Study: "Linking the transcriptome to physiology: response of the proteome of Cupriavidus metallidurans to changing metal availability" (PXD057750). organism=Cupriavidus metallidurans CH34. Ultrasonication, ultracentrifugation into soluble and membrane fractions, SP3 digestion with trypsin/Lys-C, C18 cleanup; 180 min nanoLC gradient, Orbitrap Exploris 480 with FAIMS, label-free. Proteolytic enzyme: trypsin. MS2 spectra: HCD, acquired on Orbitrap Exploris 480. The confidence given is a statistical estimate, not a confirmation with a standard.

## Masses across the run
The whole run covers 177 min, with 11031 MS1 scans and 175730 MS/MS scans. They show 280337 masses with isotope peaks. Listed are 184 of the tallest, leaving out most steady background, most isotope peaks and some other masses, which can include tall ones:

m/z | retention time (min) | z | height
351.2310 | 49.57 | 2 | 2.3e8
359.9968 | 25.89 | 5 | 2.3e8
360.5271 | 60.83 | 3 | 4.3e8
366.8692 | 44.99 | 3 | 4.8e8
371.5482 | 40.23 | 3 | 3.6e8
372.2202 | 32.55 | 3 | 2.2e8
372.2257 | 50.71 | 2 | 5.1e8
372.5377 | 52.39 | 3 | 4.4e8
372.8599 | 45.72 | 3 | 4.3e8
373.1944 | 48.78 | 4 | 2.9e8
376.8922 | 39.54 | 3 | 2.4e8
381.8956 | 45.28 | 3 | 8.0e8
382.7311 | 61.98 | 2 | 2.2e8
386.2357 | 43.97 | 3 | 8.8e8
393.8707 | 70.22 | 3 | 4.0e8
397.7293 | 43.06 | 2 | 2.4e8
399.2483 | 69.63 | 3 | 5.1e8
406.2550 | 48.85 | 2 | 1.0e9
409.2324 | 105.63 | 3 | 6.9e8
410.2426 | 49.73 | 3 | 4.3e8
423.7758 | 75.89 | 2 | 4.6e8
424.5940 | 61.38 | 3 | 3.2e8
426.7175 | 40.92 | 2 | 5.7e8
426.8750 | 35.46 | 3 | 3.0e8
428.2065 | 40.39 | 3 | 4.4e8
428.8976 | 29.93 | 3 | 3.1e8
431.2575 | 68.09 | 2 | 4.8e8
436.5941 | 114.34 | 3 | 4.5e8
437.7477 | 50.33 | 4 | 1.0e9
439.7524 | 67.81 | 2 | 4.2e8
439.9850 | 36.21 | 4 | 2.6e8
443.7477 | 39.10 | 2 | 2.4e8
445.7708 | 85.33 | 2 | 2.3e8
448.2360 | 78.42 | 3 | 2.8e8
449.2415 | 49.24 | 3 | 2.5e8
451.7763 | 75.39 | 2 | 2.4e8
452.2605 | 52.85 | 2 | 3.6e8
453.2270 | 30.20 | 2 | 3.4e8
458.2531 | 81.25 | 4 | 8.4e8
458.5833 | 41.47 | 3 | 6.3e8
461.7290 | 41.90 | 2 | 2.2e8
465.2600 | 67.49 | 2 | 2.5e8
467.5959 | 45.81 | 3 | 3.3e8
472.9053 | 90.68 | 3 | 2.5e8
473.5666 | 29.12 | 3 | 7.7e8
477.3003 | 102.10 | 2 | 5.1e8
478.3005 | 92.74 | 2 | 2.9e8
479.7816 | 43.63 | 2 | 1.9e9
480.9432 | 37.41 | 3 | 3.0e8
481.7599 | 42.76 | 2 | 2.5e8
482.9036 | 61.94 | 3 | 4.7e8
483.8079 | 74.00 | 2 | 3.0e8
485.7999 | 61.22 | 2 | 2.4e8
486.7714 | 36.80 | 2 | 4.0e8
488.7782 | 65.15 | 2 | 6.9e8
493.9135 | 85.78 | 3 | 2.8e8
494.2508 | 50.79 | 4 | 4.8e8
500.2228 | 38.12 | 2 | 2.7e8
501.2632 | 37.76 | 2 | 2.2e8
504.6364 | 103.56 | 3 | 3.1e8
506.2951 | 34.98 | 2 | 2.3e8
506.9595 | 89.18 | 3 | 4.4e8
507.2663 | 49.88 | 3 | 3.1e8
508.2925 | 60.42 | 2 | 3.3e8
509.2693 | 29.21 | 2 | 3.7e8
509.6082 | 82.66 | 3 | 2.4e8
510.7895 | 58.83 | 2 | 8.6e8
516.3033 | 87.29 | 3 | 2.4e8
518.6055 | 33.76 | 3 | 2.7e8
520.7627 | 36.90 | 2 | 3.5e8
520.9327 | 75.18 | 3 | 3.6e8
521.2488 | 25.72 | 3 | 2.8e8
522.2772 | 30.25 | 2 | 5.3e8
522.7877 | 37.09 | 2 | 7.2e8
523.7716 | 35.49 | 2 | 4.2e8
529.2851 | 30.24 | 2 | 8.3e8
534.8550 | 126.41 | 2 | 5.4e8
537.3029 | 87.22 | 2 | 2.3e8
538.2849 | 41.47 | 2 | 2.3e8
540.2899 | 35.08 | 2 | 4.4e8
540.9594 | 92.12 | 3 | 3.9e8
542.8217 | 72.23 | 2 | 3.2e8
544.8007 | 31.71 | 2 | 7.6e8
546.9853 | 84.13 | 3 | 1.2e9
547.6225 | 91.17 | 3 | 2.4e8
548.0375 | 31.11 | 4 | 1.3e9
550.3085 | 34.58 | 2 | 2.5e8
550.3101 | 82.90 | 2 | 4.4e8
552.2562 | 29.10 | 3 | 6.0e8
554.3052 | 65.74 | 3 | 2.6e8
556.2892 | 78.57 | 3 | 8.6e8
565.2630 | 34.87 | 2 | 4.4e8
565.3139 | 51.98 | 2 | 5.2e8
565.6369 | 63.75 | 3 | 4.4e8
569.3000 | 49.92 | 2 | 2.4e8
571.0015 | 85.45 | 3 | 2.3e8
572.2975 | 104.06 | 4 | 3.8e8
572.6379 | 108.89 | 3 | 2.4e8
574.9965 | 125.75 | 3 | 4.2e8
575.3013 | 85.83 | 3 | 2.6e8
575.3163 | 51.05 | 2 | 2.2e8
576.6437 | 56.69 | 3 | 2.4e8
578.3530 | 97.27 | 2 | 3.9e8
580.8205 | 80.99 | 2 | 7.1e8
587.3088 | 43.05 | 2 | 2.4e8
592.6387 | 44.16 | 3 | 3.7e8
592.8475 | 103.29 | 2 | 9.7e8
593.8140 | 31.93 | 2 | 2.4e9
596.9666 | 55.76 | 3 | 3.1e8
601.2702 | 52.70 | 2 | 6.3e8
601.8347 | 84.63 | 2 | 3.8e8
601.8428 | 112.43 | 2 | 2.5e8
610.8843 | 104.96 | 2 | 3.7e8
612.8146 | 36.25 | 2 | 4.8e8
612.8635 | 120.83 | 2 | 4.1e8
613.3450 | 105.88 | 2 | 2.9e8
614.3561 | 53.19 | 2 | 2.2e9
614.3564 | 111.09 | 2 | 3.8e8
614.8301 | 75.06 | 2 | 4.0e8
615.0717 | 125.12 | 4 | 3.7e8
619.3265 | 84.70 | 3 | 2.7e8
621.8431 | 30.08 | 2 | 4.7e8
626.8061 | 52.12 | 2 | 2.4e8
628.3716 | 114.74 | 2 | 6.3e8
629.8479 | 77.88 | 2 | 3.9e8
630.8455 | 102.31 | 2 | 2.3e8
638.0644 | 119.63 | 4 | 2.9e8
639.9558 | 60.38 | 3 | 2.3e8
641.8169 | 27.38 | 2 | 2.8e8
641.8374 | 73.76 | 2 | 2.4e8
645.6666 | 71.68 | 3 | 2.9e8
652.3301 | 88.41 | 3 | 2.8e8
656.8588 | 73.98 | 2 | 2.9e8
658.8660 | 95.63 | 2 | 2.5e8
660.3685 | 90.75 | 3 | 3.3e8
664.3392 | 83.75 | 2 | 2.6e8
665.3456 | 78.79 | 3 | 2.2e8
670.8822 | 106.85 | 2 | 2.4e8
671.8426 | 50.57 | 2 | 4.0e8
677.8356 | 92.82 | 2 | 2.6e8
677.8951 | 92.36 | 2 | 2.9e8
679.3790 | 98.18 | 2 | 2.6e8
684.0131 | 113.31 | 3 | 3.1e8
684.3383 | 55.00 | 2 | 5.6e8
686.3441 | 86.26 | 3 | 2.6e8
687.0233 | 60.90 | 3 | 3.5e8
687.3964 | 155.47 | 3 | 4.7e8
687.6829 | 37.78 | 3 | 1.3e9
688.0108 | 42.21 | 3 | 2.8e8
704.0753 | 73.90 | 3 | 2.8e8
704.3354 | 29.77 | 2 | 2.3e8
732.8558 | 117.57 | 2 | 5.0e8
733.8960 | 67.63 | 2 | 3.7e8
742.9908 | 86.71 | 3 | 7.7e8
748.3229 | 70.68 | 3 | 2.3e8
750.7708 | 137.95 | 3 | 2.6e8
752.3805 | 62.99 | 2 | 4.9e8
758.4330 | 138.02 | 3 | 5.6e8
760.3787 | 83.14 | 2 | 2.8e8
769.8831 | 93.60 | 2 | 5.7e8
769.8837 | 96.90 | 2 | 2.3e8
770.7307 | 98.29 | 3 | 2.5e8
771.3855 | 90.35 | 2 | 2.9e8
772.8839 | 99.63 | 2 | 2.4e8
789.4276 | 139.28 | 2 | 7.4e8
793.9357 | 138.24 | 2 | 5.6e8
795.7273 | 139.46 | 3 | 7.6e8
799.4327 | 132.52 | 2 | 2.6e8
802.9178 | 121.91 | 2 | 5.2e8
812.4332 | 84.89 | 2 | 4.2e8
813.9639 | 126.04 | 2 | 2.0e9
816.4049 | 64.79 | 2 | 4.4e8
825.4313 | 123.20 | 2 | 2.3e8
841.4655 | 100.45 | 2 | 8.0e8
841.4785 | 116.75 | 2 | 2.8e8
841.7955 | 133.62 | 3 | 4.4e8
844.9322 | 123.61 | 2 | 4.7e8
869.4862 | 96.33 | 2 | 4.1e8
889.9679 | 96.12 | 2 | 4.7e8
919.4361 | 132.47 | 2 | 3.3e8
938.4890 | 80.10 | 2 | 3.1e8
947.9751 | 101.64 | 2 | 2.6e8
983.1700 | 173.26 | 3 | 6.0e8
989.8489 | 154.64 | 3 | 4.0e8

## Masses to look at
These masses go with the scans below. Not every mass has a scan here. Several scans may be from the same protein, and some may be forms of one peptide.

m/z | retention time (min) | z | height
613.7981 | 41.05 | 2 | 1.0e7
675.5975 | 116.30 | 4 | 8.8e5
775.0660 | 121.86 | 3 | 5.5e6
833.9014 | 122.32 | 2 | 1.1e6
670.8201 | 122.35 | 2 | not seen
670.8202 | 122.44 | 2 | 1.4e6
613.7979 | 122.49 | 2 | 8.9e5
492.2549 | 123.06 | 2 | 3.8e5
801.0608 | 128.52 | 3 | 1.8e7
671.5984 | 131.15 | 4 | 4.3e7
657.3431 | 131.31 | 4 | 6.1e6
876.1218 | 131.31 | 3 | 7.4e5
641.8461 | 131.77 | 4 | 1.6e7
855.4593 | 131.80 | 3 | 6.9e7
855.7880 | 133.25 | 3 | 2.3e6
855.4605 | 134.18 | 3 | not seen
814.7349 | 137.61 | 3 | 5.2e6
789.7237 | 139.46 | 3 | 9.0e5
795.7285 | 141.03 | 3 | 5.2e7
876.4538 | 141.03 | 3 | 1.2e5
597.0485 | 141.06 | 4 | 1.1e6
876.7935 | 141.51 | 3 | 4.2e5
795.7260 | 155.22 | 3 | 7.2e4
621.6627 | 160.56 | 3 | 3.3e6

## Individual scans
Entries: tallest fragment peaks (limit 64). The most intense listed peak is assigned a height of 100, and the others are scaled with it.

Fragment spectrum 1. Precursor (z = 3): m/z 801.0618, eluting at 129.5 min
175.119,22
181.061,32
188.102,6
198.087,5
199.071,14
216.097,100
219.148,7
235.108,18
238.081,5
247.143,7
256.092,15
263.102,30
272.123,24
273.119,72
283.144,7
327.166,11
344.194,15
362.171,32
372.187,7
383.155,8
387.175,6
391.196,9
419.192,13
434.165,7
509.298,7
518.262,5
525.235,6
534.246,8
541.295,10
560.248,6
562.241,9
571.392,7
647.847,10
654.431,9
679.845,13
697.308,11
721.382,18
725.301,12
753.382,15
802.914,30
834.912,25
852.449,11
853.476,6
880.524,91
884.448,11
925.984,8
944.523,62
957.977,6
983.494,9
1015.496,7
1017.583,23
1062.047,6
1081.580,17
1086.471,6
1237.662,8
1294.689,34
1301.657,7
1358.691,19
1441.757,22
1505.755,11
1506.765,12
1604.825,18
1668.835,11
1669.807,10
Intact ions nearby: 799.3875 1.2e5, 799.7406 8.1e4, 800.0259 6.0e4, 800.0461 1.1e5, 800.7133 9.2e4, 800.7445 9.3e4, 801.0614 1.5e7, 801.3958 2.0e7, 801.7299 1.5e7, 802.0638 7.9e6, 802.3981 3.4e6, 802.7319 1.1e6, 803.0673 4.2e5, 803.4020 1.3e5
Interpreted peaks: 175.119 is y1, 188.102 is a2, 198.087 is b2-H2O, 199.071 is b2-NH3, 216.097 is b2, 219.148 is internal FV-CO, 235.108 is internal DF-CO, 247.143 is internal FV, 256.092 is b3-NH3, 263.102 is internal DF, 272.123 is internal GVD, 273.119 is b3, 344.194 is a4, 362.171 is internal VDF, 372.187 is b4, 419.192 is internal GVDF, 509.298 is y9-CH4SO++, 525.235 is internal DFVY, 541.295 is y9++, 571.392 is y5, 647.847 is y12-CH4SO++, 654.431 is y6-CH4SO, 679.845 is y12++, 721.382 is y13-CH4SO++, 753.382 is y13++, 802.914 is y14-CH4SO++, 834.912 is y14++, 852.449 is y15-CH4SO++, 880.524 is y8-CH4SO, 884.448 is y15++, 925.984 is y16-CH4SO++, 944.523 is y8, 957.977 is y16++, 983.494 is y17-CH4SO++, 1015.496 is y17++, 1017.583 is y9-CH4SO, 1081.580 is y9, 1237.662 is y11-CH4SO, 1294.689 is y12-CH4SO, 1301.657 is y11, 1358.691 is y12, 1441.757 is y13-CH4SO, 1505.755 is y13, 1506.765 is y13 13C, 1604.825 is y14-CH4SO
Leading candidate: SQGVDFVYFGGYHPEM(+15.99)GLLLR
P(correct): 0.99
Protein: Leucine/isoleucine/valine transporter subunit, periplasmic-binding component of ABC superfamily (livK1, Q1LKG9)

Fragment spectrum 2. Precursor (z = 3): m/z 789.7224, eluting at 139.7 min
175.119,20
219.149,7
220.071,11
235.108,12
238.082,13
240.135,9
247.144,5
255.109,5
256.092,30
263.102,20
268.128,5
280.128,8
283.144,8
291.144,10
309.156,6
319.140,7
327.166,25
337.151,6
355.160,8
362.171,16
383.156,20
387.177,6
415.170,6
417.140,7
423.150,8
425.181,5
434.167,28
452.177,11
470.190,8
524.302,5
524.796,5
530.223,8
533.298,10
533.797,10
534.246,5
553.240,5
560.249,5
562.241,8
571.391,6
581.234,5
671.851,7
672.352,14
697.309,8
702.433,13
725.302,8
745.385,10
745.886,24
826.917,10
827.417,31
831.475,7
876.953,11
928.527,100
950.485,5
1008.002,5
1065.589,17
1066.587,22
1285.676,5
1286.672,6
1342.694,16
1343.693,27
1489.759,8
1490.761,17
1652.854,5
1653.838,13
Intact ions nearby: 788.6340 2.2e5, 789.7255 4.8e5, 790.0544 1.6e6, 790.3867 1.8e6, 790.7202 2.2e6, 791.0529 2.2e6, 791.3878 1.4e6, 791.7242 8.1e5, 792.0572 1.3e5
Interpreted peaks: 175.119 is y1, 238.082 is b3-NH3, 255.109 is b3, 337.151 is b4-NH3, 362.171 is internal VDF, 415.170 is internal GGYH, 425.181 is internal YFGG, 452.177 is b5-NH3, 533.298 is y9++, 533.797 is y9++ 13C, 571.391 is y5, 671.851 is y12++, 702.433 is y6, 745.385 is y13++, 826.917 is y14++, 831.475 is y7, 928.527 is y8, 1065.589 is y9, 1066.587 is y9 13C, 1285.676 is y11, 1286.672 is y11 13C, 1342.694 is y12, 1343.693 is y12 13C, 1489.759 is y13
Leading candidate: S(-18.01)QGVDFVYFGGYHPEMGLLLR
P(correct): 0.70
Not ruled out: SQGVD(-18.01)FVYFGGYHPEMGLLLR 0.15
The peaks do not settle the modification site.
Protein: Leucine/isoleucine/valine transporter subunit, periplasmic-binding component of ABC superfamily (livK1, Q1LKG9)

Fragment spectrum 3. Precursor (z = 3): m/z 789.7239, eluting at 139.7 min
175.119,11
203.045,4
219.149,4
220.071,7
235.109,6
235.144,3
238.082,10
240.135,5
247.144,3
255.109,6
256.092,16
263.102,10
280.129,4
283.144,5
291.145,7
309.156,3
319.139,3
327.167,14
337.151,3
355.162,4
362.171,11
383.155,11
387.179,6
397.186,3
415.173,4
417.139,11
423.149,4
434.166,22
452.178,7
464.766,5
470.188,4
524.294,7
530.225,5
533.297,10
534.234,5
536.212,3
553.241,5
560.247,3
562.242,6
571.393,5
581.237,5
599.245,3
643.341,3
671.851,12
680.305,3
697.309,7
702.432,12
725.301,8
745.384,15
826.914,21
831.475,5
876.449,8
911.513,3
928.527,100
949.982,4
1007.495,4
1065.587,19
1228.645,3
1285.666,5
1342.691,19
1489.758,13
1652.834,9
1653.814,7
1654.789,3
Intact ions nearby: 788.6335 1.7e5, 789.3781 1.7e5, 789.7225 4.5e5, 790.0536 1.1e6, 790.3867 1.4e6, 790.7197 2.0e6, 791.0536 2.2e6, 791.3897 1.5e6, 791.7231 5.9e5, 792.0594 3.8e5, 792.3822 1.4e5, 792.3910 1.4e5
Interpreted peaks: 175.119 is y1, 219.149 is internal FV-CO, 235.109 is internal DF-CO, 238.082 is b3-NH3, 247.144 is internal FV, 255.109 is b3, 263.102 is internal DF, 337.151 is b4-NH3, 362.171 is internal VDF, 415.173 is internal GGYH, 452.178 is b5-NH3, 464.766 is y8++, 524.294 is y9-H2O++, 533.297 is y9++, 571.393 is y5, 599.245 is b6-NH3, 643.341 is y11++, 671.851 is y12++, 702.432 is y6, 745.384 is y13++, 826.914 is y14++, 831.475 is y7, 876.449 is y15++, 928.527 is y8, 949.982 is y16++, 1007.495 is y17++, 1065.587 is y9, 1228.645 is y10, 1285.666 is y11, 1342.691 is y12, 1489.758 is y13, 1652.834 is y14
Leading candidate: S(-18.01)QGVDFVYFGGYHPEMGLLLR
P(correct): 0.85
Protein: Leucine/isoleucine/valine transporter subunit, periplasmic-binding component of ABC superfamily (livK1, Q1LKG9)

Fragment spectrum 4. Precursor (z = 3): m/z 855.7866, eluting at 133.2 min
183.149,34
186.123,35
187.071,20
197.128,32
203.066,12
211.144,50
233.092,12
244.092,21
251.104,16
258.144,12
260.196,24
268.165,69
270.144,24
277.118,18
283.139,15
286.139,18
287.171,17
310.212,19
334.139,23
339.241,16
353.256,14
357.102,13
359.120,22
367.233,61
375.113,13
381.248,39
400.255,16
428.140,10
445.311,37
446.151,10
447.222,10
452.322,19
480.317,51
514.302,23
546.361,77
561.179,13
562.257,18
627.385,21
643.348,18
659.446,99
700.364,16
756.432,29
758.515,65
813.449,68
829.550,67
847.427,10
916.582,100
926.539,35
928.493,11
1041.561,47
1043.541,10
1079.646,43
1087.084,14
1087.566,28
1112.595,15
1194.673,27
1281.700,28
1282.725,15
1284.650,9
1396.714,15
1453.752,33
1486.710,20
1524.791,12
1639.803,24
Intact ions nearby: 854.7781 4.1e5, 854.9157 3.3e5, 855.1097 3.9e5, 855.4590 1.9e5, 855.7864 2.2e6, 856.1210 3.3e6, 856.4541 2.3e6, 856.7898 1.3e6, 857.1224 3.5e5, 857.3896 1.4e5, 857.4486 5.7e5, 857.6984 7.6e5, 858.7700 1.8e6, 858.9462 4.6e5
Interpreted peaks: 183.149 is a2, 211.144 is b2, 244.092 is internal AGD, 258.144 is internal SAV, 260.196 is y2, 268.165 is internal PVA, 310.212 is b3, 334.139 is internal FEG, 353.256 is a4, 367.233 is internal PVAV, 375.113 is internal GDSD, 381.248 is b4, 447.222 is internal AVFE, 452.322 is a5, 480.317 is b5, 514.302 is internal PVAVF, 627.385 is b6, 643.348 is internal PVAVFE, 756.432 is b7, 813.449 is b8, 926.539 is b9, 1639.803 is y15
Leading candidate: IPVAVFEGINAGDSDYSAVITK(+58.01)LK
P(correct): 0.25
Protein: Leucine/isoleucine/valine transporter subunit, periplasmic-binding component of ABC superfamily (livK1, Q1LKG9), if the peptide is right

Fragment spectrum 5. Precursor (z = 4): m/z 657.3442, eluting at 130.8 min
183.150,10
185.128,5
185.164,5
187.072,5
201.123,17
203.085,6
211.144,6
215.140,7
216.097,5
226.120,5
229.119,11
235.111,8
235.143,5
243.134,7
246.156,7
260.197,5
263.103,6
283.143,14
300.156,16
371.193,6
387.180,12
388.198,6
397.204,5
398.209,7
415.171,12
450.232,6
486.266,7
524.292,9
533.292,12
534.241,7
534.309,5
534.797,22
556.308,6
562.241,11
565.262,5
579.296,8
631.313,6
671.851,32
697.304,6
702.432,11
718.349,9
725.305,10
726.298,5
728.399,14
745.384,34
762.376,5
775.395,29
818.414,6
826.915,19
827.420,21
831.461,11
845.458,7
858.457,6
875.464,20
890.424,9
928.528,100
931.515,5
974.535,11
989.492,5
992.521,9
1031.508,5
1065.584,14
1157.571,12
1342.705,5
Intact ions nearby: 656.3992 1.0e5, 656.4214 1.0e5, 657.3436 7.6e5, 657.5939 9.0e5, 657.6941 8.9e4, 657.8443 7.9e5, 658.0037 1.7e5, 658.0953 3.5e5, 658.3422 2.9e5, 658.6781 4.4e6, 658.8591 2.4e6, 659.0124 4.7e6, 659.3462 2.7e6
Compared with scan 3, the neutral mass is about 259.20 Da heavier. The peaks in common include scan 3's y7, y8, y9, y9++, y12, y12++, y13++ and y14++.
Interpreted peaks: 216.097 is internal SQ, 263.103 is internal DF, 415.171 is internal GGYH, 524.292 is y9-H2O++, 533.292 is y9++, 671.851 is y12++, 702.432 is y6, 728.399 is b7, 745.384 is y13++, 818.414 is y14-NH3++, 826.915 is y14++, 827.420 is y14++ 13C, 831.461 is y7, 875.464 is b8, 928.528 is y8, 974.535 is b9, 1065.584 is y9, 1342.705 is y12
Leading candidate: LKSQGVDFVYFGGYHPEMGLLLR
P(correct): 0.90
Protein: Leucine/isoleucine/valine transporter subunit, periplasmic-binding component of ABC superfamily (livK1, Q1LKG9)

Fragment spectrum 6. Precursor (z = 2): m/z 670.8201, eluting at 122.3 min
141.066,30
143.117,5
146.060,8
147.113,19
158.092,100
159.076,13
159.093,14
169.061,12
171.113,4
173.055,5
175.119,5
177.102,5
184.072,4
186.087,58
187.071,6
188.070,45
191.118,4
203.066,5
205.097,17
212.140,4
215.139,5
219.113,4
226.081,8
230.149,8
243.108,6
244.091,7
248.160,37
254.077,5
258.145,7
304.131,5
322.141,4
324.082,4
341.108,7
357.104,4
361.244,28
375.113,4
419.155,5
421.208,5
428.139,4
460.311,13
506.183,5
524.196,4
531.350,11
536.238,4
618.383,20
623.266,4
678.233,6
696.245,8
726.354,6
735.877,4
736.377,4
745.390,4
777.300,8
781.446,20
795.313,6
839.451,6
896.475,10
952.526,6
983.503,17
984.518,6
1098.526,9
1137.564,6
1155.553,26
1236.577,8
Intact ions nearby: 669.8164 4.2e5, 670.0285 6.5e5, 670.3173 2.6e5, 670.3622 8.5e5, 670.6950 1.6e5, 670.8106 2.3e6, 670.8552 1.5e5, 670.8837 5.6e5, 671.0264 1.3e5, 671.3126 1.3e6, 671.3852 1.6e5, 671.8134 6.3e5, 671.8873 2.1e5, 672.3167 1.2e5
Interpreted peaks: 141.066 is internal SA-H2O, 143.117 is internal AV-CO, 147.113 is y1, 158.092 is a2, 159.076 is internal SA, 169.061 is b2-NH3, 171.113 is internal AV, 173.055 is internal GD, 186.087 is b2, 203.066 is internal DS, 215.139 is internal IT, 226.081 is b3-NH3, 230.149 is y2-H2O, 243.108 is b3, 244.091 is internal AGD, 248.160 is y2, 258.145 is internal SAV, 304.131 is internal YSA-H2O, 322.141 is internal YSA, 341.108 is b4-NH3, 361.244 is y3, 375.113 is internal GDSD, 421.208 is internal YSAV, 428.139 is b5-NH3, 460.311 is y4, 531.350 is y5, 618.383 is y6, 781.446 is y7, 896.475 is y8, 983.503 is y9, 1098.526 is y10, 1155.553 is y11
Leading candidate: NAGDSDYSAVITK
P(correct): 0.99
Protein: Leucine/isoleucine/valine transporter subunit, periplasmic-binding component of ABC superfamily (livK1, Q1LKG9)

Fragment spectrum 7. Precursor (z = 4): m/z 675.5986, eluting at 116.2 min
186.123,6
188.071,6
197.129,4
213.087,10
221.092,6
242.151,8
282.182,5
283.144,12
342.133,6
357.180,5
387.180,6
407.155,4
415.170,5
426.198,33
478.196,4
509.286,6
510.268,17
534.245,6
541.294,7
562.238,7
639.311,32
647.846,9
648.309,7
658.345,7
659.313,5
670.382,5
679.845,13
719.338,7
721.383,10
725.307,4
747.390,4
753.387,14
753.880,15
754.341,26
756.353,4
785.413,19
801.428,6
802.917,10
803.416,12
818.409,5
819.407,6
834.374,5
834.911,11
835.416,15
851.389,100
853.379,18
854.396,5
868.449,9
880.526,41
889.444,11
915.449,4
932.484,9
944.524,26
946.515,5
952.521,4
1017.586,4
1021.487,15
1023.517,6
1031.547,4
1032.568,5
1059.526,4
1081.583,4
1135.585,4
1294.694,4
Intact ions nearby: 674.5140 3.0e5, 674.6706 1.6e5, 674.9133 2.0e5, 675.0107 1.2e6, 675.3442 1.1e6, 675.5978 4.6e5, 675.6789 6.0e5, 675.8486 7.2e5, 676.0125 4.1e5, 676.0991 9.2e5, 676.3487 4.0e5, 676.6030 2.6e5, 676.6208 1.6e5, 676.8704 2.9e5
Interpreted peaks: 282.182 is b2-NH3, 541.294 is y9++, 647.846 is y12-CH4SO++, 670.382 is b6, 679.845 is y12++, 721.383 is y13-CH4SO++, 753.387 is y13++, 785.413 is b7, 802.917 is y14-CH4SO++, 803.416 is y14-CH4SO++ 13C, 834.911 is y14++, 835.416 is y14++ 13C, 880.526 is y8-CH4SO, 915.449 is b8-NH3, 932.484 is b8, 944.524 is y8, 1017.586 is y9-CH4SO, 1031.547 is b9, 1081.583 is y9, 1294.694 is y12-CH4SO
Leading candidate: LK(+57.02)SQGVDFVYFGGYHPEM(+15.99)GLLLR
P(correct): 0.35
Protein: Leucine/isoleucine/valine transporter subunit, periplasmic-binding component of ABC superfamily (livK1, Q1LKG9), if the peptide is right

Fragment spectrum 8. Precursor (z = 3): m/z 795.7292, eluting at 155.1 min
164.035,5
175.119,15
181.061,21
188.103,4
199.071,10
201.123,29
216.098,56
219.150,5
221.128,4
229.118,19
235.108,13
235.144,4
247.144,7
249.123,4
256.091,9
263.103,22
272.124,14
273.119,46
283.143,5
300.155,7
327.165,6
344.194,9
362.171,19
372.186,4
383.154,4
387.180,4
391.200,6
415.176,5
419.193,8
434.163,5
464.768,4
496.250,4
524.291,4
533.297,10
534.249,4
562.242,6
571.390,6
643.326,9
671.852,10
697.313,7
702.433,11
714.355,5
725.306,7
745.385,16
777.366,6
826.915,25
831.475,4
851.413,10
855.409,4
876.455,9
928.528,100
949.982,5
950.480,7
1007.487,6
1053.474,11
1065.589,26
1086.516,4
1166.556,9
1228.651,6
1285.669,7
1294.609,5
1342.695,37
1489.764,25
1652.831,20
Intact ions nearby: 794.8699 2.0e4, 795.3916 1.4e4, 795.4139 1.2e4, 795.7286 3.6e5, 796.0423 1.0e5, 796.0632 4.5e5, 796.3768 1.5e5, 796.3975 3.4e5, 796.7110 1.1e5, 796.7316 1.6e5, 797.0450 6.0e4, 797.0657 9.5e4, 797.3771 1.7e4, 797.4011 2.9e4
Relative to scan 1, this peptide measures about 16.00 Da lighter. Shared peaks include that scan's b2, b3, b4, y1 and y5. Shifted by that mass, divided by the ion's charge: that scan's y8 to 928.528, y9 to 1065.589, y9++ to 533.297, y11 to 1285.669, y12 to 1342.695.
Interpreted peaks: 175.119 is y1, 188.103 is a2, 199.071 is b2-NH3, 216.098 is b2, 219.150 is internal FV-CO, 235.108 is internal DF-CO, 247.144 is internal FV, 256.091 is b3-NH3, 263.103 is internal DF, 272.124 is internal GVD, 273.119 is b3, 344.194 is a4, 362.171 is internal VDF, 372.186 is b4, 419.193 is internal GVDF, 464.768 is y8++, 524.291 is y9-H2O++, 533.297 is y9++, 571.390 is y5, 671.852 is y12++, 702.433 is y6, 745.385 is y13++, 826.915 is y14++, 831.475 is y7, 876.455 is y15++, 928.528 is y8, 949.982 is y16++, 950.480 is y16++ 13C, 1065.589 is y9, 1228.651 is y10, 1285.669 is y11, 1342.695 is y12, 1489.764 is y13, 1652.831 is y14
Leading candidate: SQGVDFVYFGGYHPEMGLLLR
P(correct): 0.99
Protein: Leucine/isoleucine/valine transporter subunit, periplasmic-binding component of ABC superfamily (livK1, Q1LKG9)

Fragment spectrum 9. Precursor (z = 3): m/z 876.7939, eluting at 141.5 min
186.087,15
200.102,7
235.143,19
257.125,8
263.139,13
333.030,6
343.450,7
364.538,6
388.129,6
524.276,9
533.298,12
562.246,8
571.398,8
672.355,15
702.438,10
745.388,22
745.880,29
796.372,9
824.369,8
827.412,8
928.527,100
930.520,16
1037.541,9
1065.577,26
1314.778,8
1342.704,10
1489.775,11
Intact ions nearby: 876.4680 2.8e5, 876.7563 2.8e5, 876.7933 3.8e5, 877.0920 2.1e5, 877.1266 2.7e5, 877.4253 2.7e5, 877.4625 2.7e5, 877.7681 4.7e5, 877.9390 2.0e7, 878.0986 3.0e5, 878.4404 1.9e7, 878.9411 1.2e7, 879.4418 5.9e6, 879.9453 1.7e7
Interpreted peaks: 186.087 is internal QG, 263.139 is internal VY, 533.298 is y9++, 571.398 is y5, 702.438 is y6, 745.388 is y13++, 928.527 is y8, 1065.577 is y9, 1342.704 is y12, 1489.775 is y13
Leading candidate: LKSQGVDFVYFGGYHPEMGLLLR at M+2
P(correct): 0.90
Protein: Leucine/isoleucine/valine transporter subunit, periplasmic-binding component of ABC superfamily (livK1, Q1LKG9)

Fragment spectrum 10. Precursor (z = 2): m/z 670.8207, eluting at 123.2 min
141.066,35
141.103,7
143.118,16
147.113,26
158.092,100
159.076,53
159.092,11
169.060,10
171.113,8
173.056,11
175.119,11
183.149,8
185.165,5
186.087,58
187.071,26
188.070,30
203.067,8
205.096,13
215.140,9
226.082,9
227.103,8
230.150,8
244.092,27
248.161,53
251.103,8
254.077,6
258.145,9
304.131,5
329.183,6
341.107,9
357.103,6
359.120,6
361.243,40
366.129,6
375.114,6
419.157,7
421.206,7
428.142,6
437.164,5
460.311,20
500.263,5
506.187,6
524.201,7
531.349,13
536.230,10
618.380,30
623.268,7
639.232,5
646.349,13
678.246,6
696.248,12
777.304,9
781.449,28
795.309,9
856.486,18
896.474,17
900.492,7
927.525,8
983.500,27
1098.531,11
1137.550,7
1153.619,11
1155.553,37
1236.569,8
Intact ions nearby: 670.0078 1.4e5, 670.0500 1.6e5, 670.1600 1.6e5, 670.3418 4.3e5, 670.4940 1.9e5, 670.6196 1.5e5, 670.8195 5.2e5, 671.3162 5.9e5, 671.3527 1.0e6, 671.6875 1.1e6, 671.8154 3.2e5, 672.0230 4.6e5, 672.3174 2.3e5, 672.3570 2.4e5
The same precursor as scan 6. Shared peaks include scan 6's y4, y5, y6, y7, y8, y9, y10 and y11.
Interpreted peaks: 141.066 is internal SA-H2O, 143.118 is internal AV-CO, 147.113 is y1, 158.092 is a2, 159.076 is internal SA, 169.060 is b2-NH3, 171.113 is internal AV, 173.056 is internal GD, 186.087 is b2, 203.067 is internal DS, 215.140 is internal IT, 226.082 is b3-NH3, 230.150 is y2-H2O, 244.092 is internal AGD, 248.161 is y2, 251.103 is internal YS, 258.145 is internal SAV, 341.107 is b4-NH3, 361.243 is y3, 366.129 is internal SDY, 375.114 is internal GDSD, 421.206 is internal YSAV, 428.142 is b5-NH3, 437.164 is internal DYSA, 460.311 is y4, 531.349 is y5, 618.380 is y6, 781.449 is y7, 896.474 is y8, 983.500 is y9, 1098.531 is y10, 1137.550 is y11-H2O, 1155.553 is y11
Leading candidate: NAGDSDYSAVITK
P(correct): 0.99
Protein: Leucine/isoleucine/valine transporter subunit, periplasmic-binding component of ABC superfamily (livK1, Q1LKG9)

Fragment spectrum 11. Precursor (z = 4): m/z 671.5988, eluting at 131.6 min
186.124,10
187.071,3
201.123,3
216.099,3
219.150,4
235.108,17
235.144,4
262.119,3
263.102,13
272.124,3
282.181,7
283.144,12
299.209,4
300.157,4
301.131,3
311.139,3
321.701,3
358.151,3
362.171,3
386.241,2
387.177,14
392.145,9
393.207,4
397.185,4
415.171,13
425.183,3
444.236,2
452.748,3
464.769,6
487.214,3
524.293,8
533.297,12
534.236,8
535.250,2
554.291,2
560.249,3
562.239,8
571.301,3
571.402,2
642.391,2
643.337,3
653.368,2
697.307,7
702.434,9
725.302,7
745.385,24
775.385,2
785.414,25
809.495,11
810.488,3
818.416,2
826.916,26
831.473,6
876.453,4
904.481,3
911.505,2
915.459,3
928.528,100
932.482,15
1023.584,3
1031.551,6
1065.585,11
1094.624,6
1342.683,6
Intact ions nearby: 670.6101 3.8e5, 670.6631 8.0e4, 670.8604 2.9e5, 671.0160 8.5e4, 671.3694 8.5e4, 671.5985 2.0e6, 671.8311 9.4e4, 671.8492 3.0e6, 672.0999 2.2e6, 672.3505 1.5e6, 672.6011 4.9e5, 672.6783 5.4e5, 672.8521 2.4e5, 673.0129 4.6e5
Relative to scan 5, this peptide measures about 57.02 Da heavier. Recurring here: scan 5's y6, y7, y8, y9, y9++, y12, y13++ and y14++. Shifted by that mass: that scan's b7 to 785.414, b8 to 932.482, b9 to 1031.551.
Interpreted peaks: 216.099 is internal SQ, 235.108 is internal DF-CO, 262.119 is internal FGG, 263.102 is internal DF, 272.124 is internal GVD, 282.181 is b2-NH3, 283.144 is internal YF-CO, 299.209 is b2, 301.131 is internal YH, 311.139 is internal YF, 358.151 is internal GYH, 362.171 is internal VDF, 386.241 is b3, 393.207 is b7++, 415.171 is internal GGYH, 425.183 is internal YFGG, 464.769 is y8++, 524.293 is y9-H2O++, 533.297 is y9++, 554.291 is b5-NH3, 643.337 is y11++, 653.368 is b6-NH3, 702.434 is y6, 745.385 is y13++, 785.414 is b7, 826.916 is y14++, 831.473 is y7, 876.453 is y15++, 911.505 is y8-NH3, 915.459 is b8-NH3, 928.528 is y8, 932.482 is b8, 1031.551 is b9, 1065.585 is y9, 1342.683 is y12
Leading candidate: LK(+57.02)SQGVDFVYFGGYHPEMGLLLR
P(correct): 0.60
Not ruled out: (+57.02)-LKSQGVDFVYFGGYHPEMGLLLR 0.15
The peaks do not settle the modification site.
Protein: Leucine/isoleucine/valine transporter subunit, periplasmic-binding component of ABC superfamily (livK1, Q1LKG9), if the peptide is right

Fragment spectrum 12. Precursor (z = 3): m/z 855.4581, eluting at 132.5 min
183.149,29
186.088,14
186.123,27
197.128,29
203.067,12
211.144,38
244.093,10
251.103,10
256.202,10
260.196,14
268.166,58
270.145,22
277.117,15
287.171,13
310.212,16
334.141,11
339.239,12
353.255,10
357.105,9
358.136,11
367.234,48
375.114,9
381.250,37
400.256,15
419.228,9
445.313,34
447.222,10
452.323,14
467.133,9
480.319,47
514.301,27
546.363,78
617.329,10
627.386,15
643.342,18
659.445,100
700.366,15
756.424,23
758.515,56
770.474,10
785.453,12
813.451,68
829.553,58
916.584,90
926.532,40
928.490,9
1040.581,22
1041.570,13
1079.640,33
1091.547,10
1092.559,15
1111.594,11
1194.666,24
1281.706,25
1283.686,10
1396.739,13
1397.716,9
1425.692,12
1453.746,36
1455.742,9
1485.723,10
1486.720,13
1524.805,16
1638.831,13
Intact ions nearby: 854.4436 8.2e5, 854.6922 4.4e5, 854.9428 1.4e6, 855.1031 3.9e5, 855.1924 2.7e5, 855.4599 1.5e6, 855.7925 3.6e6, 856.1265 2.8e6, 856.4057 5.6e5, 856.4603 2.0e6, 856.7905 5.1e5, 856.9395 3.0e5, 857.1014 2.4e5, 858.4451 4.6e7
Interpreted peaks: 183.149 is a2, 186.088 is internal NA, 197.128 is internal PV, 203.067 is internal DS, 211.144 is b2, 244.093 is internal AGD, 251.103 is internal YS, 260.196 is y2, 268.166 is internal PVA, 277.117 is internal FE, 287.171 is internal TK(+57.02), 310.212 is b3, 334.141 is internal FEG, 353.255 is a4, 358.136 is internal NAGD, 367.234 is internal PVAV, 375.114 is internal GDSD, 381.250 is b4, 400.256 is internal ITK(+57.02), 445.313 is y3, 447.222 is internal AVFE, 452.323 is a5, 480.319 is b5, 514.301 is internal PVAVF, 546.363 is y4, 627.386 is b6, 643.342 is internal PVAVFE, 659.445 is y5, 756.424 is b7, 758.515 is y6, 785.453 is a8, 813.451 is b8, 829.553 is y7, 916.584 is y8, 926.532 is b9, 1040.581 is b10, 1079.640 is y9, 1092.559 is y20++, 1194.666 is y10, 1281.706 is y11, 1396.739 is y12, 1453.746 is y13, 1485.723 is b15, 1486.720 is b15 13C, 1524.805 is y14, 1638.831 is y15
Leading candidate: IPVAVFEGINAGDSDYSAVITK(+57.02)LK
P(correct): 0.80
Not ruled out: PIVAVFEGINAGDSDYSAVITK(+57.02)LK 0.10
Two adjacent residues could be the other way round.
Protein: Leucine/isoleucine/valine transporter subunit, periplasmic-binding component of ABC superfamily (livK1, Q1LKG9), if the peptide is right

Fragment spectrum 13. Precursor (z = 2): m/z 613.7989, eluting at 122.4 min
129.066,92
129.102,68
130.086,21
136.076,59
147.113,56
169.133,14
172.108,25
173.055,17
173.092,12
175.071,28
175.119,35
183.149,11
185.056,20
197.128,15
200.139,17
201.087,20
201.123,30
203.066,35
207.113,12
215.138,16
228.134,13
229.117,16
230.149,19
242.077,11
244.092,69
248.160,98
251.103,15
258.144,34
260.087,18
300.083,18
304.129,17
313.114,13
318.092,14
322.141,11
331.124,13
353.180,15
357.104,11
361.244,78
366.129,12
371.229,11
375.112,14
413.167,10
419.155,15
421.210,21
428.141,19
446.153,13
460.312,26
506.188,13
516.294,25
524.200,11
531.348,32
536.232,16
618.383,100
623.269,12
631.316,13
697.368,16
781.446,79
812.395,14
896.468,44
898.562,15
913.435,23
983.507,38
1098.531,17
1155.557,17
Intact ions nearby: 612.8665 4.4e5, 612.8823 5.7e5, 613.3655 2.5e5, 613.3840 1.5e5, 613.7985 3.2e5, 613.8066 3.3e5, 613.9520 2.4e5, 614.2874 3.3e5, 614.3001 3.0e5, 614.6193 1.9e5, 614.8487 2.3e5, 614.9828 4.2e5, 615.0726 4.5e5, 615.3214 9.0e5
Relative to scan 6, this peptide measures about 114.04 Da lighter. The peaks in common include scan 6's y4, y5, y6, y7, y8, y9, y10 and y11. Moved by the same mass: that scan's b3 to 129.066 (b2 here).
Interpreted peaks: 129.066 is b2, 129.102 is y1-H2O, 130.086 is y1-NH3, 136.076 is immonium Y, 147.113 is y1, 173.055 is internal GD, 175.071 is internal DS-CO, 185.056 is internal DS-H2O, 197.128 is internal IT-H2O, 203.066 is internal DS, 215.138 is internal IT, 230.149 is y2-H2O, 242.077 is internal GDS-H2O, 244.092 is b3, 248.160 is y2, 251.103 is internal YS, 258.144 is internal SAV, 260.087 is internal GDS, 300.083 is internal DSD-H2O, 304.129 is internal YSA-H2O, 313.114 is b4-H2O, 318.092 is internal DSD, 322.141 is internal YSA, 331.124 is b4, 361.244 is y3, 366.129 is internal SDY, 371.229 is internal SAVI, 375.112 is internal GDSD, 421.210 is internal YSAV, 428.141 is b5-H2O, 446.153 is b5, 460.312 is y4, 531.348 is y5, 618.383 is y6, 781.446 is y7, 896.468 is y8, 983.507 is y9, 1098.531 is y10, 1155.557 is y11
Leading candidate: AGDSDYSAVITK
P(correct): 0.99
Protein: Leucine/isoleucine/valine transporter subunit, periplasmic-binding component of ABC superfamily (livK1, Q1LKG9)

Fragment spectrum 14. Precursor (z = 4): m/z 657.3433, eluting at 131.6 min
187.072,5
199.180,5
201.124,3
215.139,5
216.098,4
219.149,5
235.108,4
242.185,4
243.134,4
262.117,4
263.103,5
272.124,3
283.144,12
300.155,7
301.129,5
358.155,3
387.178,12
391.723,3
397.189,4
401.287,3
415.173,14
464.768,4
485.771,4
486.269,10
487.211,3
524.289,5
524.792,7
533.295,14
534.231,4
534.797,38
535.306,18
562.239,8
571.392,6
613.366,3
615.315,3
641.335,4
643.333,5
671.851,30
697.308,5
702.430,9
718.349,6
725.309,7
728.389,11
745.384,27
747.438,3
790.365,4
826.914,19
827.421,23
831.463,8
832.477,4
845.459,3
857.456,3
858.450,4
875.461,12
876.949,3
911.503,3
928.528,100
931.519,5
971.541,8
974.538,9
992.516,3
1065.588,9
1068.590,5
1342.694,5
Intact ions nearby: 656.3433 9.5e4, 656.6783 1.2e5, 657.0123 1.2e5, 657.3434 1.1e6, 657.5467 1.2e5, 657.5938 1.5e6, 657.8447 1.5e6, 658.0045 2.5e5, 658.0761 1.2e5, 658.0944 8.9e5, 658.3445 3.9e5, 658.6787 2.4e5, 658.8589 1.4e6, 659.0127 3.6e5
Same precursor as scan 5. Recurring here: scan 5's y6, y8, y9, y9++, y12, y12++, y13++ and y14++.
Interpreted peaks: 216.098 is internal SQ, 235.108 is internal DF-CO, 242.185 is b2, 262.117 is internal FGG, 263.103 is internal DF, 272.124 is internal GVD, 301.129 is internal YH, 401.287 is y3, 415.173 is internal GGYH, 464.768 is y8++, 524.289 is y9-H2O++, 524.792 is y9-H2O++ 13C, 533.295 is y9++, 571.392 is y5, 613.366 is b6, 641.335 is internal PEMGLL, 643.333 is y11++, 671.851 is y12++, 702.430 is y6, 728.389 is b7, 745.384 is y13++, 826.914 is y14++, 827.421 is y14++ 13C, 857.456 is b8-H2O, 875.461 is b8, 911.503 is y8-NH3, 928.528 is y8, 974.538 is b9, 1065.588 is y9, 1342.694 is y12
Leading candidate: LKSQGVDFVYFGGYHPEMGLLLR
P(correct): 0.99
Protein: Leucine/isoleucine/valine transporter subunit, periplasmic-binding component of ABC superfamily (livK1, Q1LKG9)

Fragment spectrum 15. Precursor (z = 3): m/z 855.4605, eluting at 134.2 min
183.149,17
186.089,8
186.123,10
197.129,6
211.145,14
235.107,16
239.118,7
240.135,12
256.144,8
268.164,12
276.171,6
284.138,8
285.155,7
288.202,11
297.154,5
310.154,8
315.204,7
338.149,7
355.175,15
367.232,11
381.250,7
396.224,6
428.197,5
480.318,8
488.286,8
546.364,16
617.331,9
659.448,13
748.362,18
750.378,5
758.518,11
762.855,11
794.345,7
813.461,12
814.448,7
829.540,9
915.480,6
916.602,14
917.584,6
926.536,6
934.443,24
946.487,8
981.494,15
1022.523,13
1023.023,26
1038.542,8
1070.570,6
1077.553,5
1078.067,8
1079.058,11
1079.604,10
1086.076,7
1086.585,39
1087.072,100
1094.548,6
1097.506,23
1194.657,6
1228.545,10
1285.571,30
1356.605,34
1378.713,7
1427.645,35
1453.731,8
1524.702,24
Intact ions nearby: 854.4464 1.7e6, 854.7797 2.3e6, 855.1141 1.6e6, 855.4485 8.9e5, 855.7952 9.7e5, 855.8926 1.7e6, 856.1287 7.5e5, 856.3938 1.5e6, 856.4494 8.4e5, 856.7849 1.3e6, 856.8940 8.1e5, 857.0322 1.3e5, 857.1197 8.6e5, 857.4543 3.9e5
Interpreted peaks: 183.149 is a2, 211.145 is b2, 381.250 is b4, 480.318 is b5, 546.364 is y4, 659.448 is y5, 758.518 is y6, 813.461 is b8, 829.540 is y7, 926.536 is b9, 1194.657 is y10, 1378.713 is y12-H2O, 1453.731 is y13
Leading candidate: IPVAVFEGINAGDSDYSAVITK(+57.02)LK
P(correct): 0.30
Not ruled out: IPVAVFEGINAGDSDYSAVITKLK(+57.02) 0.05
The peaks do not settle the modification site.
Protein: Leucine/isoleucine/valine transporter subunit, periplasmic-binding component of ABC superfamily (livK1, Q1LKG9), if the peptide is right

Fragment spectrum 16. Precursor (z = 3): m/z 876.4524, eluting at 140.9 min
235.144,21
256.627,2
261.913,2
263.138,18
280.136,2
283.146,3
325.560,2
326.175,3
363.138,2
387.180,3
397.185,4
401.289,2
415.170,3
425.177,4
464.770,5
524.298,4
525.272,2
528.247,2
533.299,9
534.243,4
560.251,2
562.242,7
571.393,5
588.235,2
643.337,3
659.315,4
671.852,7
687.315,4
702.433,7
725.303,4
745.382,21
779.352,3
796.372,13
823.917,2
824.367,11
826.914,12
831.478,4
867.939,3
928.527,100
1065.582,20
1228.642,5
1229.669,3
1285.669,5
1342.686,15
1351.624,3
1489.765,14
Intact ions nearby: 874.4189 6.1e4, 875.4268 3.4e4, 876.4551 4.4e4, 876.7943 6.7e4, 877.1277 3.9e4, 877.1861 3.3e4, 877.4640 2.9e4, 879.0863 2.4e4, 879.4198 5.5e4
Interpreted peaks: 235.144 is internal VY-CO, 263.138 is internal VY, 401.289 is y3, 415.170 is internal GGYH, 464.770 is y8++, 524.298 is y9-H2O++, 528.247 is internal PEMGL, 533.299 is y9++, 571.393 is y5, 643.337 is y11++, 671.852 is y12++, 702.433 is y6, 745.382 is y13++, 826.914 is y14++, 831.478 is y7, 867.939 is y15-NH3++, 928.527 is y8, 1065.582 is y9, 1228.642 is y10, 1285.669 is y11, 1342.686 is y12, 1489.765 is y13
Leading candidate: LKSQGVDFVYFGGYHPEMGLLLR at M+1
P(correct): 0.90
Not ruled out: LKSQ(+0.98)GVDFVYFGGYHPEMGLLLR 0.05
Deamidation and a 13C precursor both add about 1 Da.
Protein: Leucine/isoleucine/valine transporter subunit, periplasmic-binding component of ABC superfamily (livK1, Q1LKG9)

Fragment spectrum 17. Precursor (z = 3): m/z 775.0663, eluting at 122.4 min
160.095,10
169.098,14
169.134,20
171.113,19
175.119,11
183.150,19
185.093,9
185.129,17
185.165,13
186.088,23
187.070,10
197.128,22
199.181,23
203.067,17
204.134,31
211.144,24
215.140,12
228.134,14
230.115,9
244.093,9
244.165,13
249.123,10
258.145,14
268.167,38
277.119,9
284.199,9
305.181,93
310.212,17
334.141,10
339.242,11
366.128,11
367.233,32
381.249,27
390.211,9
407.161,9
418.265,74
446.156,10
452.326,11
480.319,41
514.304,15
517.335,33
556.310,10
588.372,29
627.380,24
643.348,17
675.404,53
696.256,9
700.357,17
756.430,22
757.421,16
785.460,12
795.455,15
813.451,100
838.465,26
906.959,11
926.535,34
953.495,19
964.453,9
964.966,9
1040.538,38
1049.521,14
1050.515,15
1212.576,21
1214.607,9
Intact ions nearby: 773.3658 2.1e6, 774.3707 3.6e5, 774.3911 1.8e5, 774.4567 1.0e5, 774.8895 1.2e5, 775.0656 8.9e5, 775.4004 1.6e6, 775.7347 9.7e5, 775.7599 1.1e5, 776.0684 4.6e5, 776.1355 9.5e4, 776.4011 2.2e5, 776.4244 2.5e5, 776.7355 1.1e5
Interpreted peaks: no ion series assigned
Leading candidate: unknown

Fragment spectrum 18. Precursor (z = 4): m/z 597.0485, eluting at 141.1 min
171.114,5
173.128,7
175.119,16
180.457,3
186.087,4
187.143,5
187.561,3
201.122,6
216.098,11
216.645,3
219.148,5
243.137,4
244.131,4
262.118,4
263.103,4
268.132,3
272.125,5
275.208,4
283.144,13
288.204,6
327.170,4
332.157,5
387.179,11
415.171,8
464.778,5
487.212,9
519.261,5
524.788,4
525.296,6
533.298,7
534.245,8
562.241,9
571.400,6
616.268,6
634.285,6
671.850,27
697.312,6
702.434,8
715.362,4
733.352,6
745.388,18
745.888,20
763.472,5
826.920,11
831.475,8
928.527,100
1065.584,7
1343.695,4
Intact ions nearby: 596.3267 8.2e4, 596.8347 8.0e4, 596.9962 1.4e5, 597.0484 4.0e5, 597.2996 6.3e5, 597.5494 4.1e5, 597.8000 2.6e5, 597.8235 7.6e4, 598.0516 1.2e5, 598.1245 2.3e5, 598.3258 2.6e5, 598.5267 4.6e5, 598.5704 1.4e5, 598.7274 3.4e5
The same neutral mass as scan 8, in a different charge state, but 14 min earlier. Recurring here: that scan's y6, y7, y8, y9, y9++, y12++, y13++ and y14++.
Interpreted peaks: 171.114 is internal GL, 175.119 is y1, 186.087 is internal QG, 216.098 is b2, 262.118 is internal FGG, 263.103 is internal DF, 272.125 is internal GVD, 288.204 is y2, 415.171 is internal GGYH, 487.212 is b5, 524.788 is y9-NH3++, 533.298 is y9++, 571.400 is y5, 616.268 is b6-H2O, 634.285 is b6, 671.850 is y12++, 702.434 is y6, 733.352 is b7, 745.388 is y13++, 745.888 is y13++ 13C, 826.920 is y14++, 831.475 is y7, 928.527 is y8, 1065.584 is y9
Leading candidate: SQGVDFVYFGGYHPEMGLLLR
P(correct): 0.99
Protein: Leucine/isoleucine/valine transporter subunit, periplasmic-binding component of ABC superfamily (livK1, Q1LKG9)

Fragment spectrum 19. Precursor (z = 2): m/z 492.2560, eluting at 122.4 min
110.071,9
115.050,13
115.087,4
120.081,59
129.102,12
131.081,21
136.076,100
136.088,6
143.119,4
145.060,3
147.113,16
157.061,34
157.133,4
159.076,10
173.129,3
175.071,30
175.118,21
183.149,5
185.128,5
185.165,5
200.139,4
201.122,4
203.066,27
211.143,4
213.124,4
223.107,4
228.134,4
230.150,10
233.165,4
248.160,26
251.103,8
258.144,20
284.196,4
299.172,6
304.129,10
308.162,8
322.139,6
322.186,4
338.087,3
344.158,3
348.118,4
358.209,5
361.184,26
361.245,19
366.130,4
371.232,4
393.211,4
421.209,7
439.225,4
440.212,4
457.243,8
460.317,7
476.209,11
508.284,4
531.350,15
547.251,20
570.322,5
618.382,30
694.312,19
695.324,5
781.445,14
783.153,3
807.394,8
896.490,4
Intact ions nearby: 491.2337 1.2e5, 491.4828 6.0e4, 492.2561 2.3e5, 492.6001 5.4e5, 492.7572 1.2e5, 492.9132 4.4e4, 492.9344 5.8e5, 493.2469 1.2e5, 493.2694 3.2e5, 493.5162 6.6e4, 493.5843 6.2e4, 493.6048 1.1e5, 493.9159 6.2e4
Relative to scan 13, the neutral mass is about 243.09 Da lighter. The peaks in common include scan 13's y1, y2, y3, y4, y5, y6 and y7. Shifted by that mass: scan 13's b5 to 203.066 (b2 here).
Interpreted peaks: 129.102 is y1-H2O, 136.076 is immonium Y, 147.113 is y1, 175.071 is a2, 203.066 is b2, 230.150 is y2-H2O, 248.160 is y2, 258.144 is internal SAV, 284.196 is internal AVI, 304.129 is internal YSA-H2O, 322.139 is internal YSA, 348.118 is b3-H2O, 361.245 is y3, 366.130 is b3, 371.232 is internal SAVI, 421.209 is internal YSAV, 460.317 is y4, 531.350 is y5, 618.382 is y6, 781.445 is y7
Leading candidate: SDYSAVITK
P(correct): 0.99
Protein: Leucine/isoleucine/valine transporter subunit, periplasmic-binding component of ABC superfamily (livK1, Q1LKG9)

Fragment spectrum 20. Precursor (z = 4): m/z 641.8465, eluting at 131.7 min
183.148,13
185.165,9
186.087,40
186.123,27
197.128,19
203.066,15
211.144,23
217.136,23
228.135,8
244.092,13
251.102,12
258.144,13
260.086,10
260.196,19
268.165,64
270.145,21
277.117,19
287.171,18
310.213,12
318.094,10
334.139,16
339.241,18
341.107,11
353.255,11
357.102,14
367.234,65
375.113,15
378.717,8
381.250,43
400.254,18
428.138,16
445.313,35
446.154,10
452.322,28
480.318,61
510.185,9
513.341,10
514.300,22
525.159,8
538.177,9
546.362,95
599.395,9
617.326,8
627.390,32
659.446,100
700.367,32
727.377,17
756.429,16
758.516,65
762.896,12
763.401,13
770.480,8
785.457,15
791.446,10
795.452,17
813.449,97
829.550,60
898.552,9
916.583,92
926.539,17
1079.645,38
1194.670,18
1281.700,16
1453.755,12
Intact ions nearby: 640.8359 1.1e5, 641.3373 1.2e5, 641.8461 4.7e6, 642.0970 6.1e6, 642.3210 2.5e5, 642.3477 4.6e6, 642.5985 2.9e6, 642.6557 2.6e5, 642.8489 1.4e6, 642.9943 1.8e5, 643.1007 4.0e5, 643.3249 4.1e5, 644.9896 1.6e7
Interpreted peaks: 183.148 is a2, 186.087 is internal NA, 197.128 is internal PV, 203.066 is internal DS, 211.144 is b2, 228.135 is internal IN, 244.092 is internal AGD, 251.102 is internal YS, 258.144 is internal SAV, 260.086 is internal GDS, 260.196 is y2, 268.165 is internal PVA, 277.117 is internal FE, 287.171 is internal TK(+57.02), 310.213 is b3, 318.094 is internal DSD, 334.139 is internal FEG, 353.255 is a4, 367.234 is internal PVAV, 375.113 is internal GDSD, 381.250 is b4, 400.254 is internal ITK(+57.02), 445.313 is y3, 452.322 is a5, 480.318 is b5, 513.341 is internal ITK(+57.02)L, 514.300 is internal PVAVF, 546.362 is y4, 599.395 is a6, 627.390 is b6, 659.446 is y5, 727.377 is y13++, 756.429 is b7, 758.516 is y6, 762.896 is y14++, 763.401 is y14++ 13C, 785.457 is a8, 813.449 is b8, 829.550 is y7, 916.583 is y8, 926.539 is b9, 1079.645 is y9, 1194.670 is y10, 1281.700 is y11, 1453.755 is y13
Leading candidate: IPVAVFEGINAGDSDYSAVITK(+57.02)LK
P(correct): 0.90
Protein: Leucine/isoleucine/valine transporter subunit, periplasmic-binding component of ABC superfamily (livK1, Q1LKG9)

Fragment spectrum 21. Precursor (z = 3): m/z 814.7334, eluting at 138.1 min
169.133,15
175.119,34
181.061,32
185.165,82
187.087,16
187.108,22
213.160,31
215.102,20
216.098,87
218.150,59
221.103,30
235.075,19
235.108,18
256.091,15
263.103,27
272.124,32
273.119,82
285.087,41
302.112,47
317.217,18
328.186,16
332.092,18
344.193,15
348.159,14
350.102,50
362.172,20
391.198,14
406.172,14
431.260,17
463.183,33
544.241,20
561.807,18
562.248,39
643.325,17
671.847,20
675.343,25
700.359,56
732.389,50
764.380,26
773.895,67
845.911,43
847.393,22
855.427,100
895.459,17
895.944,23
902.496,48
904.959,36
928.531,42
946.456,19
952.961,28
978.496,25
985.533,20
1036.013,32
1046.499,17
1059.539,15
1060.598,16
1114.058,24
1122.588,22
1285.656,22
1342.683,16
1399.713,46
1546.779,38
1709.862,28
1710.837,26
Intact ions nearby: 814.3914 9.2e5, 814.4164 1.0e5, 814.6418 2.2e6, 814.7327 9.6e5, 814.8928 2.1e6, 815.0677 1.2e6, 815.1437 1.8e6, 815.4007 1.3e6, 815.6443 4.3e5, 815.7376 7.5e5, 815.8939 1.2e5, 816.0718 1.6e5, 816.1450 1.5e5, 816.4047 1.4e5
Against scan 8, this peptide measures about 57.01 Da heavier. Shared peaks include scan 8's b2, b3, y1 and y8. Moved by the same mass, divided by the ion's charge: scan 8's y9++ to 561.807, y11 to 1342.683, y12 to 1399.713, y12++ to 700.359, y13 to 1546.779.
Interpreted peaks: 175.119 is y1, 187.108 is internal VD-CO, 215.102 is internal VD, 216.098 is b2, 235.108 is internal DF-CO, 256.091 is b3-NH3, 263.103 is internal DF, 272.124 is internal GVD, 273.119 is b3, 362.172 is internal VDF, 561.807 is y9++, 671.847 is y11++, 700.359 is y12++, 773.895 is y13++, 855.427 is y14++, 904.959 is y15++, 928.531 is y8, 978.496 is y16++, 1036.013 is y17++, 1114.058 is y19++, 1342.683 is y11, 1399.713 is y12, 1546.779 is y13, 1709.862 is y14
Leading candidate: SQGVDFVYFGGYH(+57.02)PEMGLLLR
P(correct): 0.70
Protein: Leucine/isoleucine/valine transporter subunit, periplasmic-binding component of ABC superfamily (livK1, Q1LKG9), if the peptide is right

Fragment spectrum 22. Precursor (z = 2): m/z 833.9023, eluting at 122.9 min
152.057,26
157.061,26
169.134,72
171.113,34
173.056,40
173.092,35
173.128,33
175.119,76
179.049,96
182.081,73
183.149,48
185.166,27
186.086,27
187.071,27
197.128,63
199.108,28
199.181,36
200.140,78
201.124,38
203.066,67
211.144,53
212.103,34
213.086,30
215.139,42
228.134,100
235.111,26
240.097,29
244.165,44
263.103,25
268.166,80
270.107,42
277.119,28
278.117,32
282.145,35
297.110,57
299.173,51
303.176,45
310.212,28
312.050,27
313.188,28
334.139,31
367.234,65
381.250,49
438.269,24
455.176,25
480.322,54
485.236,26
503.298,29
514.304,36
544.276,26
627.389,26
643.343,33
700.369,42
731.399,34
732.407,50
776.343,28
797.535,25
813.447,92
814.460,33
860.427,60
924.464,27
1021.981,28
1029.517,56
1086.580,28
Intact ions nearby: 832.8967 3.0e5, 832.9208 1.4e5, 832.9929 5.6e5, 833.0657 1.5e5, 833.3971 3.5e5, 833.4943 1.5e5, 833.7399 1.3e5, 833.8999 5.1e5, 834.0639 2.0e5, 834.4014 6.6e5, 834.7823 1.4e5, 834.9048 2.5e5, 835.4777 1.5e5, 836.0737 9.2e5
Relative to scan 20, this peptide measures about 897.57 Da lighter. The peaks in common include that scan's b2, b3, b4, b5, b6 and b8. Moved by the same mass: scan 20's y9 to 182.081 (y1 here), y10 to 297.110 (y2 here).
Interpreted peaks: 182.081 is y1, 183.149 is a2, 211.144 is b2, 297.110 is y2, 310.212 is b3, 381.250 is b4, 480.322 is b5, 627.389 is b6, 813.447 is b8
Leading candidate: IPVAVFEGINAGDSDY
P(correct): 0.99
Protein: Leucine/isoleucine/valine transporter subunit, periplasmic-binding component of ABC superfamily (livK1, Q1LKG9)

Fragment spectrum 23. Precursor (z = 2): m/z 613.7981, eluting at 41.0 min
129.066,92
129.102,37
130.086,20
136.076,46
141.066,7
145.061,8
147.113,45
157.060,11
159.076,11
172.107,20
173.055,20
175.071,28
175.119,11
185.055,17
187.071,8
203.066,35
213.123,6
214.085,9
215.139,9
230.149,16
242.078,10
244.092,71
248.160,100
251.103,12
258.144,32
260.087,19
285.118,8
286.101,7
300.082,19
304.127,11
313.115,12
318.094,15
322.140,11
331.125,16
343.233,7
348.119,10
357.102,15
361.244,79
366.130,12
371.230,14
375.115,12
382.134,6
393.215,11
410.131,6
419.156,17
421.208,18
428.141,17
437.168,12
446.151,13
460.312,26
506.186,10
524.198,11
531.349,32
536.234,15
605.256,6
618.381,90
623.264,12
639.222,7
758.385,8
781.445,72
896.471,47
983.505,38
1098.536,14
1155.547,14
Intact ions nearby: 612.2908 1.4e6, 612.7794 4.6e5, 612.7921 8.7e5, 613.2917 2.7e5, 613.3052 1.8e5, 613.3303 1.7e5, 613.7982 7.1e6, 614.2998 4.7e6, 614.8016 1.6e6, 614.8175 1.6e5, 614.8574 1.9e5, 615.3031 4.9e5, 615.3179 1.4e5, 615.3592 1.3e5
Same precursor as scan 13, but 81 min earlier. Shared peaks include that scan's y4, y5, y6, y7, y8, y9, y10 and y11.
Interpreted peaks: 129.066 is b2, 129.102 is y1-H2O, 130.086 is y1-NH3, 136.076 is immonium Y, 141.066 is internal SA-H2O, 145.061 is internal GD-CO, 147.113 is y1, 159.076 is internal SA, 173.055 is internal GD, 175.071 is internal DS-CO, 185.055 is internal DS-H2O, 203.066 is internal DS, 215.139 is internal IT, 230.149 is y2-H2O, 242.078 is internal GDS-H2O, 244.092 is b3, 248.160 is y2, 251.103 is internal YS, 258.144 is internal SAV, 260.087 is internal GDS, 300.082 is internal DSD-H2O, 304.127 is internal YSA-H2O, 313.115 is b4-H2O, 318.094 is internal DSD, 322.140 is internal YSA, 331.125 is b4, 343.233 is y3-H2O, 348.119 is internal SDY-H2O, 361.244 is y3, 366.130 is internal SDY, 371.230 is internal SAVI, 375.115 is internal GDSD, 421.208 is internal YSAV, 428.141 is b5-H2O, 437.168 is internal DYSA, 446.151 is b5, 460.312 is y4, 531.349 is y5, 618.381 is y6, 781.445 is y7, 896.471 is y8, 983.505 is y9, 1098.536 is y10, 1155.547 is y11
Leading candidate: AGDSDYSAVITK
P(correct): 0.99
Protein: Leucine/isoleucine/valine transporter subunit, periplasmic-binding component of ABC superfamily (livK1, Q1LKG9)

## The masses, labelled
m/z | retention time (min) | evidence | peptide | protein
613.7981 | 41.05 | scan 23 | AGDSDYSAVITK | livK1
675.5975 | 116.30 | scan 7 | LK(+57.02)SQGVDFVYFGGYHPEM(+15.99)GLLLR (only a guess) | livK1, if the peptide is right
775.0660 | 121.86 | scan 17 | unknown | -
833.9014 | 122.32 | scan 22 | IPVAVFEGINAGDSDY | livK1
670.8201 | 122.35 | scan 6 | NAGDSDYSAVITK | livK1
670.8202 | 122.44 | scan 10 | NAGDSDYSAVITK | livK1
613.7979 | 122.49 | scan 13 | AGDSDYSAVITK | livK1
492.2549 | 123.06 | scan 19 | SDYSAVITK | livK1
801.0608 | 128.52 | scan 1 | SQGVDFVYFGGYHPEM(+15.99)GLLLR | livK1
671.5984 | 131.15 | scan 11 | LK(+57.02)SQGVDFVYFGGYHPEMGLLLR (uncertain) | livK1, if the peptide is right
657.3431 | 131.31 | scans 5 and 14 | LKSQGVDFVYFGGYHPEMGLLLR | livK1
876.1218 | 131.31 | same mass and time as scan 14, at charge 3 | LKSQGVDFVYFGGYHPEMGLLLR | livK1
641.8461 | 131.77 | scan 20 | IPVAVFEGINAGDSDYSAVITK(+57.02)LK | livK1
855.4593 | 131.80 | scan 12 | IPVAVFEGINAGDSDYSAVITK(+57.02)LK (uncertain) | livK1, if the peptide is right
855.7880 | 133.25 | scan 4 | IPVAVFEGINAGDSDYSAVITK(+58.01)LK (only a guess) | livK1, if the peptide is right
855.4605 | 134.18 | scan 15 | IPVAVFEGINAGDSDYSAVITK(+57.02)LK (only a guess) | livK1, if the peptide is right
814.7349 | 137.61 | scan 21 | SQGVDFVYFGGYH(+57.02)PEMGLLLR (uncertain) | livK1, if the peptide is right
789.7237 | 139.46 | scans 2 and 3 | S(-18.01)QGVDFVYFGGYHPEMGLLLR | livK1
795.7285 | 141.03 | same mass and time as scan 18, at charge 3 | SQGVDFVYFGGYHPEMGLLLR | livK1
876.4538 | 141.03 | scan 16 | LKSQGVDFVYFGGYHPEMGLLLR at M+1 | livK1
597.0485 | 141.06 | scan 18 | SQGVDFVYFGGYHPEMGLLLR | livK1
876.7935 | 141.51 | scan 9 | LKSQGVDFVYFGGYHPEMGLLLR at M+2 | livK1
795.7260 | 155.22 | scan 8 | SQGVDFVYFGGYHPEMGLLLR | livK1
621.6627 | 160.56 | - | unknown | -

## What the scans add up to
- Scans 1, 2, 3, 5, 6, 8, 9, 10, 13, 14, 16, 18, 19, 20, 22 and 23: 7 peptides of Leucine/isoleucine/valine transporter subunit, periplasmic-binding component of ABC superfamily (livK1, Q1LKG9). These scans cover residues 196-240 of its 375 residues. Scans 4, 7, 11, 12, 15 and 21 may belong here too.